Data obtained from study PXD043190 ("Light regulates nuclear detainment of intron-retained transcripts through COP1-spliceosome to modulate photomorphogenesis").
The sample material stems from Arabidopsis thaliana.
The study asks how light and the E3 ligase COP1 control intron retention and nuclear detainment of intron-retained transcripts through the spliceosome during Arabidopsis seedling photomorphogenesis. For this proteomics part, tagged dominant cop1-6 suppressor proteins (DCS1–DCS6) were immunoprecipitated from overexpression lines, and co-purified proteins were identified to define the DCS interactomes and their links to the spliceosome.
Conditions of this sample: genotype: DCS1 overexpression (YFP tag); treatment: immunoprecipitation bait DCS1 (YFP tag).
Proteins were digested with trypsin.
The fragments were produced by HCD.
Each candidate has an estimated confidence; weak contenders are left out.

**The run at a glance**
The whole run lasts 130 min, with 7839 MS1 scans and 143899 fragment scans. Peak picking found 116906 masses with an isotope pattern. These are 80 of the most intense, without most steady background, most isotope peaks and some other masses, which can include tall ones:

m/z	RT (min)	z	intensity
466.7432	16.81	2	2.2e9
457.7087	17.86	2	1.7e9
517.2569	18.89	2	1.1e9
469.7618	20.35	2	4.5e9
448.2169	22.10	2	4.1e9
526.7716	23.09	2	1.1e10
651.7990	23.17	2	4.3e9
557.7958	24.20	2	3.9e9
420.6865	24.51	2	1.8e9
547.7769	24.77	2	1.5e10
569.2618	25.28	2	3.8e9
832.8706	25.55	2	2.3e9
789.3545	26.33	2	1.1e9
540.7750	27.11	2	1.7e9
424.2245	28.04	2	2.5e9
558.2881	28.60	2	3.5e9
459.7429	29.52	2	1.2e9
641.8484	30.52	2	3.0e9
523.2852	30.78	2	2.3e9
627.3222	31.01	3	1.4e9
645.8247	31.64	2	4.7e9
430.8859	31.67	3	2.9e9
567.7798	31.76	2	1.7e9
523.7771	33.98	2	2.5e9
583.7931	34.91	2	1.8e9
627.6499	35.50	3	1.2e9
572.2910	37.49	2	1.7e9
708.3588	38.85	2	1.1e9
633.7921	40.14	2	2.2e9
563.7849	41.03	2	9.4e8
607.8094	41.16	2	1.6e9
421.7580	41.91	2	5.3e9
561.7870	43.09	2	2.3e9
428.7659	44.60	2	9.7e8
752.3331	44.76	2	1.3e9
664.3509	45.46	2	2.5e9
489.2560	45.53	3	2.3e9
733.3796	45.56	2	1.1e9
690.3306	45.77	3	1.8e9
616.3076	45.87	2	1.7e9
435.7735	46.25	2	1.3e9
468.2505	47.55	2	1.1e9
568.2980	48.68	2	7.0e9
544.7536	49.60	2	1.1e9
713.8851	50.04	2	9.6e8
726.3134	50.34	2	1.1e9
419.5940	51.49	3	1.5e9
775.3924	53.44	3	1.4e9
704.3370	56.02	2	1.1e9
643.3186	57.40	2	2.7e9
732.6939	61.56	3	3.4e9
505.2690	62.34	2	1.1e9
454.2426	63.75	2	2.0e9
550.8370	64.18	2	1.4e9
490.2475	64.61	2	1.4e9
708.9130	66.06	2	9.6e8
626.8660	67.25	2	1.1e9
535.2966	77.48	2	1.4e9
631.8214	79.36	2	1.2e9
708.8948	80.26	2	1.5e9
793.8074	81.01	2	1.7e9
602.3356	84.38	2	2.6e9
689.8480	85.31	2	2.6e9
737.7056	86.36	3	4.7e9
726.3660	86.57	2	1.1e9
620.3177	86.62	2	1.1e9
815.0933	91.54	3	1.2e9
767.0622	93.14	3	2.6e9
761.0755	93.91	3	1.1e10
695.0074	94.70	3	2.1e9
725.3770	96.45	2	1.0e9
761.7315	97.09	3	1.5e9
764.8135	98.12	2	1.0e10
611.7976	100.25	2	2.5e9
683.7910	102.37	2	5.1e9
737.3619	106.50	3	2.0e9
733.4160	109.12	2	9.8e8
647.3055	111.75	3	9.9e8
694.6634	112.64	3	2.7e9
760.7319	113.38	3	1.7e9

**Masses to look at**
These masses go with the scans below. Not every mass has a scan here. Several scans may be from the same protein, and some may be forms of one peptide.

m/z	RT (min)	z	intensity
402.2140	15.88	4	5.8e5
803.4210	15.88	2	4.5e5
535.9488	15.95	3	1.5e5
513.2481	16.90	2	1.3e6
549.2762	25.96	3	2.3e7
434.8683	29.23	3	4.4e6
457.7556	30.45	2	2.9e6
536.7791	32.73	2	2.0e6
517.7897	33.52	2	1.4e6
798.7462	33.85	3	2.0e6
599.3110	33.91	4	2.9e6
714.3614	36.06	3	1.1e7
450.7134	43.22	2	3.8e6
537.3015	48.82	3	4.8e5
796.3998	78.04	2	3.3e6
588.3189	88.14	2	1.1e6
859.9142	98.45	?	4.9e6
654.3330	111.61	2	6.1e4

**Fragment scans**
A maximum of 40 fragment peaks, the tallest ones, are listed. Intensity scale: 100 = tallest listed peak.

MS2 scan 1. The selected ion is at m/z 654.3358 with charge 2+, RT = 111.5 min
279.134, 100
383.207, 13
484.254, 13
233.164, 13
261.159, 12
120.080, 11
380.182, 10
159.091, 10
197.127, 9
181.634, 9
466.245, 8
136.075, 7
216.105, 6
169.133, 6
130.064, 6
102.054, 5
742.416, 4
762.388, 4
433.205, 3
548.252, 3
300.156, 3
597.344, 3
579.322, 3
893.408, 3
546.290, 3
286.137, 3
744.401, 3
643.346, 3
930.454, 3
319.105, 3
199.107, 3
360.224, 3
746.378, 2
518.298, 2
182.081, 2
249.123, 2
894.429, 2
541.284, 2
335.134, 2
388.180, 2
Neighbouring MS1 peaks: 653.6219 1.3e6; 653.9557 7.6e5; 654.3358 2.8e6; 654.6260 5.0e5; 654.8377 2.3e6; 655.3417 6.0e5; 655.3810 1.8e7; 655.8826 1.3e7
Fragment ions: y2+ (279.134), int PVW (383.207), int PVWT (484.254), a2+ (233.164), b2+ (261.159), imm(F) (120.080), y3+ (380.182), imm(W) (159.091), int PV (197.127), imm(Y) (136.075), int PV-CO (169.133), imm(E) (102.054), b7+ (742.416), y6+ (762.388), int FVGE (433.205), y4-H2O+ (548.252), b5+ (546.290), b6+ (643.346), int TP (199.107), b3+ (360.224), a5+ (518.298), y1+ (182.081)
Peptide call: LFVGEPVWTPY, probability 0.99
Source protein: Acireductone dioxygenase 3 (ARD3, Q8W108) (or a close relative)

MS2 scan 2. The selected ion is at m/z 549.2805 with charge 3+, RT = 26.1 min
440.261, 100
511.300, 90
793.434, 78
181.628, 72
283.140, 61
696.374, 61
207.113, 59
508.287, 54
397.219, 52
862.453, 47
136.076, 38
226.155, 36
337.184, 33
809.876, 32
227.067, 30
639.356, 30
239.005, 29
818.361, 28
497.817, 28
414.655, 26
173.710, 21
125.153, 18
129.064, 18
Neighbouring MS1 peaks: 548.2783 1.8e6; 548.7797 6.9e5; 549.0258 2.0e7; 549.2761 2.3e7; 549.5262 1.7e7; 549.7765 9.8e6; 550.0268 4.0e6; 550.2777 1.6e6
Fragment ions: y4+ (440.261), y5+ (511.300), y8+ (793.434), int PGQ (283.140), y7+ (696.374), int PKPGQ (508.287), y8++ (397.219), int PK (226.155), b2-H2O+ (227.067), y6+ (639.356)
Peptide call: EDTPKPGQPGQAPRPA, probability 0.90
Source protein: Small ribosomal subunit protein eS26y (RPS26A, P49206) (or a close relative)

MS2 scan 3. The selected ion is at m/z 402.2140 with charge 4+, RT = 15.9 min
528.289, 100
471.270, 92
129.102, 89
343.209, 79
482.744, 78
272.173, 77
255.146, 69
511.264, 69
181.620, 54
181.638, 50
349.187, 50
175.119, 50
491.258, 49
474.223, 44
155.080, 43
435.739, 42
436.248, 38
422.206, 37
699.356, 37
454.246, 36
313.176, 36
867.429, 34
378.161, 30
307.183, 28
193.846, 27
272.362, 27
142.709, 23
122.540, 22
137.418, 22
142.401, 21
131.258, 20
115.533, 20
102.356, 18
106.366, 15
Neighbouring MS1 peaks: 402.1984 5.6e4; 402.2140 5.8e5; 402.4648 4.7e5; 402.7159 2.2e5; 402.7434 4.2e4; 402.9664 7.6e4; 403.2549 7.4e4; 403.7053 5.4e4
Fragment ions: y5+ (528.289), y4+ (471.270), y3+ (343.209), b9-NH3++ (482.744), y2+ (272.173), y2-NH3+ (255.146), y5-NH3+ (511.264), y1+ (175.119), b9++ (491.258), b4+ (474.223), b6+ (699.356), y9++ (454.246), y6++ (313.176)
Peptide call: KEDTPKPGQPGQAPR, probability 0.99
Source protein: Small ribosomal subunit protein eS26y (RPS26A, P49206) (or a close relative)

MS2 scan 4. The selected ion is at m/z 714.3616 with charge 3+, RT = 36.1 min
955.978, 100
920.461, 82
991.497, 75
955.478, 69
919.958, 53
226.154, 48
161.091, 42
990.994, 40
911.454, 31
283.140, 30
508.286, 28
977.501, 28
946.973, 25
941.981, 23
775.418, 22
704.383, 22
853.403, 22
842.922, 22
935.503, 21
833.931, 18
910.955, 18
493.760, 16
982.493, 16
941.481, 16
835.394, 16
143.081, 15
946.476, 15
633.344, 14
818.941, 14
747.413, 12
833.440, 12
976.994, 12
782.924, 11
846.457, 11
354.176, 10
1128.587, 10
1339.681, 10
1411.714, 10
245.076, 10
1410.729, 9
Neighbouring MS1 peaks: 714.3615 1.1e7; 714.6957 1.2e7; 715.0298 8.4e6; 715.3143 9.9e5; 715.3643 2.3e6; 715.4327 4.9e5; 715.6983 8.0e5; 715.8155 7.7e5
Fragment ions: b20++ iso1 (955.978), b19++ iso1 (920.461), b21++ iso1 (991.497), b20++ (955.478), b19++ (919.958), int PK (226.154), y2+ (161.091), b21++ (990.994), b19-NH3++ (911.454), int PGQ (283.140), int PKPGQ (508.286), b20-H2O++ iso1 (946.973), b8+ (853.403), b17++ (842.922), y11+ (935.503), b19-H2O++ (910.955), b8-H2O+ (835.394), y2-H2O+ (143.081), b20-H2O++ (946.476), int PGQA (354.176), b2+ (245.076)
Peptide call: EDTPKPGQPGQAPRPAGPGAAAA, probability 0.90
Source protein: Small ribosomal subunit protein eS26y (RPS26A, P49206) (or a close relative)

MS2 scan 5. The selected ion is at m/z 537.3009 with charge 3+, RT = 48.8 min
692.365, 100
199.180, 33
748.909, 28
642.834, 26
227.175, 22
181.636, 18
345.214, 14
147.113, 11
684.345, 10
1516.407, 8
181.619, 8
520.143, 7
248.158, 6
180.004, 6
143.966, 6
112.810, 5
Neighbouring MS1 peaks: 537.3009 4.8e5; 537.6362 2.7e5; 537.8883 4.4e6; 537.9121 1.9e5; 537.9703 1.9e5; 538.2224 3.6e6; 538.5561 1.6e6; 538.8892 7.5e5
Fragment ions: y12++ (692.365), a2+ (199.180), y13++ (748.909), y11++ (642.834), b2+ (227.175), y3+ (345.214), y1+ (147.113), y2+ (248.158)
Peptide call: LLVIRNPENESPTK, probability 0.90
Source protein: Acylamino-acid-releasing enzyme (AARE, Q84LM4)

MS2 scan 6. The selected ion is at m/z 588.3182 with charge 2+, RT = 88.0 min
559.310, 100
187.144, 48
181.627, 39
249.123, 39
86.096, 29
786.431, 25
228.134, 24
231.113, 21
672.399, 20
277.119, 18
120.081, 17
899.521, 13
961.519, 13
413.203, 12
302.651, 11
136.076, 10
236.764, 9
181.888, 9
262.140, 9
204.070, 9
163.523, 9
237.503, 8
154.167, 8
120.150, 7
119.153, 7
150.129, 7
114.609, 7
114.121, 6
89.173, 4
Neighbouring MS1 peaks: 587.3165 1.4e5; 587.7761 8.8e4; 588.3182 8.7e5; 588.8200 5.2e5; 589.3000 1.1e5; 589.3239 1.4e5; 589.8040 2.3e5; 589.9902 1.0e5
Fragment ions: y5+ (559.310), a2+ (249.123), imm(L/I) (86.096), y7+ (786.431), int IN (228.134), y6+ (672.399), b2+ (277.119), imm(F) (120.081), y8+ (899.521), int PSID (413.203), y2+ (262.140)
Peptide call: EFINIPSIDK, probability 0.99
Source protein: Acylamino-acid-releasing enzyme (AARE, Q84LM4)

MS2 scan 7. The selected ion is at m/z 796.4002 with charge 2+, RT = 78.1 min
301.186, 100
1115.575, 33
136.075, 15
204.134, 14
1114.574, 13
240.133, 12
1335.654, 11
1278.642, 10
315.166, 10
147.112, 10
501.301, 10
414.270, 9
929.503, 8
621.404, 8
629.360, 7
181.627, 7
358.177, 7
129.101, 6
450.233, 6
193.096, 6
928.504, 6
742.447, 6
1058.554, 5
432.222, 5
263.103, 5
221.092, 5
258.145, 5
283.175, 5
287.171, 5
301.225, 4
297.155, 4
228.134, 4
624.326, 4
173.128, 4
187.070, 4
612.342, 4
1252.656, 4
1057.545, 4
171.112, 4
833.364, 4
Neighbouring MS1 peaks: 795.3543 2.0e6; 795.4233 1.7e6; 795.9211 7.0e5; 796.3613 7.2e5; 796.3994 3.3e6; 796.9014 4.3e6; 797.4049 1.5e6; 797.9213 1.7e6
Fragment ions: y3+ (301.186), imm(Y) (136.075), y2+ (204.134), y11+ (1114.574), b3-H2O+ (240.133), b4+ (315.166), y1+ (147.112), y5+ (501.301), y4+ (414.270), y6+ (629.360), y1-H2O+ (129.101), int GY-CO (193.096), y9+ (928.504), y7+ (742.447), int GY (221.092), b3+ (258.145), y3-H2O+ (283.175), a4+ (287.171), b4-H2O+ (297.155), int GE (187.070), y6-NH3+ (612.342), y10+ (1057.545), int LG (171.112)
Peptide call: GSLGYGEDALQSLPGK, probability 0.99
Source protein: Acylamino-acid-releasing enzyme (AARE, Q84LM4)

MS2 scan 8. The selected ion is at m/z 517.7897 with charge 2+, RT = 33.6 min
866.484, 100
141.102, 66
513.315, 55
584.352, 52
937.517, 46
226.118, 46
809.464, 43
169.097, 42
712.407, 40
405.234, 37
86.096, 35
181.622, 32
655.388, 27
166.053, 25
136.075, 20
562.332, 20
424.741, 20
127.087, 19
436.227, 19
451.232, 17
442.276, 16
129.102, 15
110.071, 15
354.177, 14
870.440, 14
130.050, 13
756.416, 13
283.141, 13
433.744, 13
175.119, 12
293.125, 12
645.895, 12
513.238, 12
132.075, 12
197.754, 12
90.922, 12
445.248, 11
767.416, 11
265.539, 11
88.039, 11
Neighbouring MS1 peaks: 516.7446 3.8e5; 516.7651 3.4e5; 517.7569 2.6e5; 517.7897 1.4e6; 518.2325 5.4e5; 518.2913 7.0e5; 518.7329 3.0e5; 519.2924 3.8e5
Fragment ions: y10+ (866.484), a2+ (141.102), y5+ (513.315), y6+ (584.352), y11+ (937.517), b3+ (226.118), y9+ (809.464), b2+ (169.097), y8+ (712.407), y9++ (405.234), y7+ (655.388), b6+ (451.232), y4+ (442.276), int AGPG (283.141), y10++ (433.744)
Peptide call: PAGPGAAAAPRV, probability 0.99
Source protein: Small ribosomal subunit protein eS26y (RPS26A, P49206)

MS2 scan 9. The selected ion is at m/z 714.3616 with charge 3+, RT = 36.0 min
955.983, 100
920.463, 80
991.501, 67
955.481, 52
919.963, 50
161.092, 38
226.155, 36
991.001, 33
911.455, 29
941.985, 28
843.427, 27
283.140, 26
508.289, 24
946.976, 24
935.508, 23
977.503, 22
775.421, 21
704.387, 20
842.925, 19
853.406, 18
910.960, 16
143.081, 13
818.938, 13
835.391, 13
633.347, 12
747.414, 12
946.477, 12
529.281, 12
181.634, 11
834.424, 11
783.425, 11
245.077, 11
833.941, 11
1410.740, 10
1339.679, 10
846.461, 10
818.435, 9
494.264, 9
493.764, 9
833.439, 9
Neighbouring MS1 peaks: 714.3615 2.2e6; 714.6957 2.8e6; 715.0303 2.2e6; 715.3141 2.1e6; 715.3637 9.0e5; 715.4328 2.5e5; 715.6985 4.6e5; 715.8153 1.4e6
The same precursor as scan 4 and at about the same time. Recurring here: that scan's b2+, b8+, b17++, b19++, b20++, b21++, y2+ and y11+.
Fragment ions: b20++ iso1 (955.983), b19++ iso1 (920.463), b21++ iso1 (991.501), b20++ (955.481), b19++ (919.963), y2+ (161.092), b21++ (991.001), b19-NH3++ (911.455), b17++ iso1 (843.427), int PGQ (283.140), int PKPGQ (508.289), b20-NH3++ (946.976), y11+ (935.508), b17++ (842.925), b8+ (853.406), b19-H2O++ (910.960), y2-H2O+ (143.081), b8-H2O+ (835.391), b20-H2O++ (946.477), b2+ (245.077)
Peptide call: EDTPKPGQPGQAPRPAGPGAAAA, probability 0.90
Source protein: Small ribosomal subunit protein eS26y (RPS26A, P49206) (or a close relative)

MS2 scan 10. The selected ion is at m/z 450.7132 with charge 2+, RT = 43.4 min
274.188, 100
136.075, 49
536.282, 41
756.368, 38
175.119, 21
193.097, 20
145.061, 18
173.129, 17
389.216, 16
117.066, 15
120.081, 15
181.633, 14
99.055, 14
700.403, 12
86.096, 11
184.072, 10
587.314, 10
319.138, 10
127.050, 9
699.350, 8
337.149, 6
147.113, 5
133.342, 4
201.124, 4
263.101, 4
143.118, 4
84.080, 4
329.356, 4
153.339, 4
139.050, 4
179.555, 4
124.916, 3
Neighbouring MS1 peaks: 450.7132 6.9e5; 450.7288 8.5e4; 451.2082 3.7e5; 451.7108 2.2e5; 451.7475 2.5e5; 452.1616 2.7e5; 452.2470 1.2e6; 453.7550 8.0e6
Fragment ions: y2+ (274.188), imm(Y) (136.075), y4+ (536.282), y6+ (756.368), y1+ (175.119), b2+ (145.061), y3+ (389.216), a2+ (117.066), imm(F) (120.081), b3-H2O+ (184.072), b2-H2O+ (127.050), y5+ (699.350), int FD (263.101)
Peptide call: GSGYFDVR, probability 0.99
Source protein: Acireductone dioxygenase 3 (ARD3, Q8W108) (or a close relative)

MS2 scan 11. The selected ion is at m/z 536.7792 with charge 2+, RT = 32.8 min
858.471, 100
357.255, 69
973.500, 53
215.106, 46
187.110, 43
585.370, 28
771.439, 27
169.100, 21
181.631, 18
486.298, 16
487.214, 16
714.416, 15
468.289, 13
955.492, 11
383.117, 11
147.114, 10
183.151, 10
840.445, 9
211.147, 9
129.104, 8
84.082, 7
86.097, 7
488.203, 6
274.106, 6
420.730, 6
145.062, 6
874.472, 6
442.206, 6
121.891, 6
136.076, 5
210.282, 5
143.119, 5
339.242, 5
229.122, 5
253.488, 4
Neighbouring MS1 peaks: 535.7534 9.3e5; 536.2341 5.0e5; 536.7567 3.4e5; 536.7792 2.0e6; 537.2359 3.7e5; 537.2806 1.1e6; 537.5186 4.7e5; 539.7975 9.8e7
Fragment ions: y8+ (858.471), y3+ (357.255), y9+ (973.500), b2+ (215.106), a2+ (187.110), y5+ (585.370), y7+ (771.439), y4+ (486.298), y6+ (714.416), y4-H2O+ (468.289), y9-H2O+ (955.492), y1+ (147.114), int PI-CO (183.151), int PI (211.147), y1-H2O+ (129.104), imm(K-NH3) (84.082), imm(L/I) (86.097), b5+ (488.203), int SGE (274.106), y8-H2O++ (420.730), int SG (145.062), y3-H2O+ (339.242), int EV (229.122)
Peptide call: VDSGEVEPIK, probability 0.99
Source protein: Acylamino-acid-releasing enzyme (AARE, Q84LM4)

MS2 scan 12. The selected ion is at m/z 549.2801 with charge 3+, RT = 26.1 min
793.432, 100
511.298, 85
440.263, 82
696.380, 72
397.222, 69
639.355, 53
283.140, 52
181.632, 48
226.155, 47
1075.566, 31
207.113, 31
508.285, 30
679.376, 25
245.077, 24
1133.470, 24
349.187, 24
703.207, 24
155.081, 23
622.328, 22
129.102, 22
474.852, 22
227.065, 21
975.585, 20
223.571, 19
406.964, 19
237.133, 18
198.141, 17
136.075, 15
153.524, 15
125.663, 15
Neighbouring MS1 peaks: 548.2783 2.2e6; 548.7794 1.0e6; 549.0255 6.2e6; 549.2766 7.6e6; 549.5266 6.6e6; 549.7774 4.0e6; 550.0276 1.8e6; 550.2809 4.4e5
Same precursor as scan 2 and at about the same time. Shared peaks include that scan's y4+, y5+, y6+, y7+, y8+ and y8++.
Fragment ions: y8+ (793.432), y5+ (511.298), y4+ (440.263), y7+ (696.380), y8++ (397.222), y6+ (639.355), int PGQ (283.140), int PK (226.155), y11+ (1075.566), int PKPGQ (508.285), b2+ (245.077), int PG (155.081), y6-NH3+ (622.328), b2-H2O+ (227.065)
Peptide call: EDTPKPGQPGQAPRPA, probability 0.90
Source protein: Small ribosomal subunit protein eS26y (RPS26A, P49206) (or a close relative)

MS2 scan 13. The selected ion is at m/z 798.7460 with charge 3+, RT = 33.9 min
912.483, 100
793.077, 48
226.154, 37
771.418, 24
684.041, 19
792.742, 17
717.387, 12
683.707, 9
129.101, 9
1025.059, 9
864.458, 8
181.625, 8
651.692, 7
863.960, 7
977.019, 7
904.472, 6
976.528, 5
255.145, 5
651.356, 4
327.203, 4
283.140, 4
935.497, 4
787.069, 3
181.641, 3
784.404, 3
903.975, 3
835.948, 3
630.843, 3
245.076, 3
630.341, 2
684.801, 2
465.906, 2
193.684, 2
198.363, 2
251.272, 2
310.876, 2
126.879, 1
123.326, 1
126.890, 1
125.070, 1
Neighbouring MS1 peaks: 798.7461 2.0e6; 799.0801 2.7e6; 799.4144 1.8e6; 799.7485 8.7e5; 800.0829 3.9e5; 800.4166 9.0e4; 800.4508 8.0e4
Fragment ions: y20++ (912.483), precursor-NH3+++ (793.077), int PK (226.154), y17++ (771.418), y22+++ iso1 (684.041), precursor-H2O+++ (792.742), y23+++ (717.387), y22+++ (683.707), y22++ (1025.059), y19++ iso1 (864.458), y19++ (863.960), y20-NH3++ iso1 (904.472), y21++ (976.528), y2-NH3+ (255.145), int TPK (327.203), int PGQ (283.140), y11+ (935.497), y20-NH3++ (903.975), b2+ (245.076)
Peptide call: EDTPKPGQPGQAPRPAGPGAAAAPR, probability 0.90
Source protein: Small ribosomal subunit protein eS26y (RPS26A, P49206)

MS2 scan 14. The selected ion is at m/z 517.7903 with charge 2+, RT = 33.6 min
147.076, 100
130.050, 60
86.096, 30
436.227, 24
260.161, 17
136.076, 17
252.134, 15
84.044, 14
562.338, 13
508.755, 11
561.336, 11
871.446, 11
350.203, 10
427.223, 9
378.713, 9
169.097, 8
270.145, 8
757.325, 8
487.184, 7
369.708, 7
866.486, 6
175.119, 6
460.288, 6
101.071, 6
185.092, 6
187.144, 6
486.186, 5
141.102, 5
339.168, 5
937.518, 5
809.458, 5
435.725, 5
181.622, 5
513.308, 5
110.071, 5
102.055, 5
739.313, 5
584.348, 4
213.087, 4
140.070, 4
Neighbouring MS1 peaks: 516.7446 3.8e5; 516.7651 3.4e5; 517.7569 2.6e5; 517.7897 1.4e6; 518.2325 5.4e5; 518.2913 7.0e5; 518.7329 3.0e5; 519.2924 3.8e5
The same precursor as scan 8 and at about the same time. The peaks in common include scan 8's b2+, y5+, y6+, y9+, y10+ and y11+.
Fragment ions: b2+ (169.097), y10+ (866.486), a2+ (141.102), y11+ (937.518), y9+ (809.458), y5+ (513.308), y6+ (584.348)
Peptide call: PAGPGAAAAPRV, probability 0.90
Source protein: Small ribosomal subunit protein eS26y (RPS26A, P49206)

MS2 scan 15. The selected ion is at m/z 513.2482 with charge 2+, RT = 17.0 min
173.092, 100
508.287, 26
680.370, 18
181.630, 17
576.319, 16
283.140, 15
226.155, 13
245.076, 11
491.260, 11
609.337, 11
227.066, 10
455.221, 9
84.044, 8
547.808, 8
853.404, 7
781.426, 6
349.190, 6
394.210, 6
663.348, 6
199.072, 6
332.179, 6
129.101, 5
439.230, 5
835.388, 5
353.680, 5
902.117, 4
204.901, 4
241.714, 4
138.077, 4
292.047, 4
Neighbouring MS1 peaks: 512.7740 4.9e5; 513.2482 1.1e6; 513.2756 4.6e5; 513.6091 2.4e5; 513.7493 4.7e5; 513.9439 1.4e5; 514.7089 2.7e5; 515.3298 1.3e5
Relative to scan 12, this peptide measures about 620.34 Da lighter. Recurring here: scan 12's b2+. Moved by the same mass: scan 12's y8+ to 173.092 (y2+ here), y11+ to 455.221 (y5+ here).
Fragment ions: y2+ (173.092), int PKPGQ (508.287), y7+ (680.370), y3-H2O+ (283.140), int PK (226.155), b2+ (245.076), b2-H2O+ (227.066), y5+ (455.221), imm(E-H2O) (84.044), b8+ (853.404), y8+ (781.426), y7-NH3+ (663.348), y7-NH3++ (332.179), b8-H2O+ (835.388)
Peptide call: EDTPKPGQPG, probability 0.85 or other, probability 0.15
Source protein: Small ribosomal subunit protein eS26y (RPS26A, P49206) (or a close relative)

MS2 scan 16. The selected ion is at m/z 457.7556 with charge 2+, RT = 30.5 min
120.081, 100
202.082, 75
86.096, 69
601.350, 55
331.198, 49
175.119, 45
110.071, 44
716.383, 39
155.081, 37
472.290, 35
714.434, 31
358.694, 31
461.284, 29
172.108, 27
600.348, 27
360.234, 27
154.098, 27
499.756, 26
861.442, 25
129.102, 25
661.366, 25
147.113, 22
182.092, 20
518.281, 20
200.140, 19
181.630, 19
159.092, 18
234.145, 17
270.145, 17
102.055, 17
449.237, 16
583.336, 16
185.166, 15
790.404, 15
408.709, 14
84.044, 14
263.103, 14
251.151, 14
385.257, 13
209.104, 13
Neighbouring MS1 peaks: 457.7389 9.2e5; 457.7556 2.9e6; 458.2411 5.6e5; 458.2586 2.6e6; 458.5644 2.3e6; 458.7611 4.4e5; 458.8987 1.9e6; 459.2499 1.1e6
Fragment ions: b2+ (202.082), imm(L/I) (86.096), y1+ (175.119), y4+ (472.290), y5+ (600.348), imm(Q-NH3) (84.044), y3+ (385.257)
Peptide call: SNIQSPIR, probability 0.99
Source protein: Acylamino-acid-releasing enzyme (AARE, Q84LM4)

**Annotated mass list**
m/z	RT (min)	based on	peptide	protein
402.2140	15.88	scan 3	KEDTPKPGQPGQAPR	RPS26A (or a close relative)
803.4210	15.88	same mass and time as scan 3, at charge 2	KEDTPKPGQPGQAPR	RPS26A (or a close relative)
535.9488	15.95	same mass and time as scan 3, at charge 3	KEDTPKPGQPGQAPR	RPS26A (or a close relative)
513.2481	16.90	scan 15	EDTPKPGQPG	RPS26A (or a close relative)
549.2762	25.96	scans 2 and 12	EDTPKPGQPGQAPRPA	RPS26A (or a close relative)
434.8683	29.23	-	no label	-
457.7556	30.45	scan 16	SNIQSPIR	AARE
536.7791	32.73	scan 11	VDSGEVEPIK	AARE
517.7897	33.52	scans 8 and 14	PAGPGAAAAPRV	RPS26A
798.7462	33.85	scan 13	EDTPKPGQPGQAPRPAGPGAAAAPR	RPS26A
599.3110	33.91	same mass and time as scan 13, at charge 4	EDTPKPGQPGQAPRPAGPGAAAAPR	RPS26A
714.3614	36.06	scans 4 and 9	EDTPKPGQPGQAPRPAGPGAAAA	RPS26A (or a close relative)
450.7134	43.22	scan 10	GSGYFDVR	ARD3 (or a close relative)
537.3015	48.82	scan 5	LLVIRNPENESPTK	AARE
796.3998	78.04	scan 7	GSLGYGEDALQSLPGK	AARE
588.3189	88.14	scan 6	EFINIPSIDK	AARE
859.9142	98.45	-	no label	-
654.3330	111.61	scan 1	LFVGEPVWTPY	ARD3 (or a close relative)

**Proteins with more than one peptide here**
- Scans 1 and 10: 2 peptides of Acireductone dioxygenase 3 (ARD3, Q8W108). These scans cover residues 112-119 and 159-169 of its 199 residues. Each could also come from a close relative.
- Scans 2, 3, 4, 8, 9, 12, 13, 14 and 15: 6 peptides of Small ribosomal subunit protein eS26y (RPS26A, P49206). These scans cover residues 105-131 of its 131 residues. 4 of the peptides could also come from a close relative.
- Scans 5, 6, 7, 11 and 16: 5 peptides of Acylamino-acid-releasing enzyme (AARE, Q84LM4). These scans cover residues 33-42, 111-124, 225-234, 471-478 and 570-585 of its 764 residues.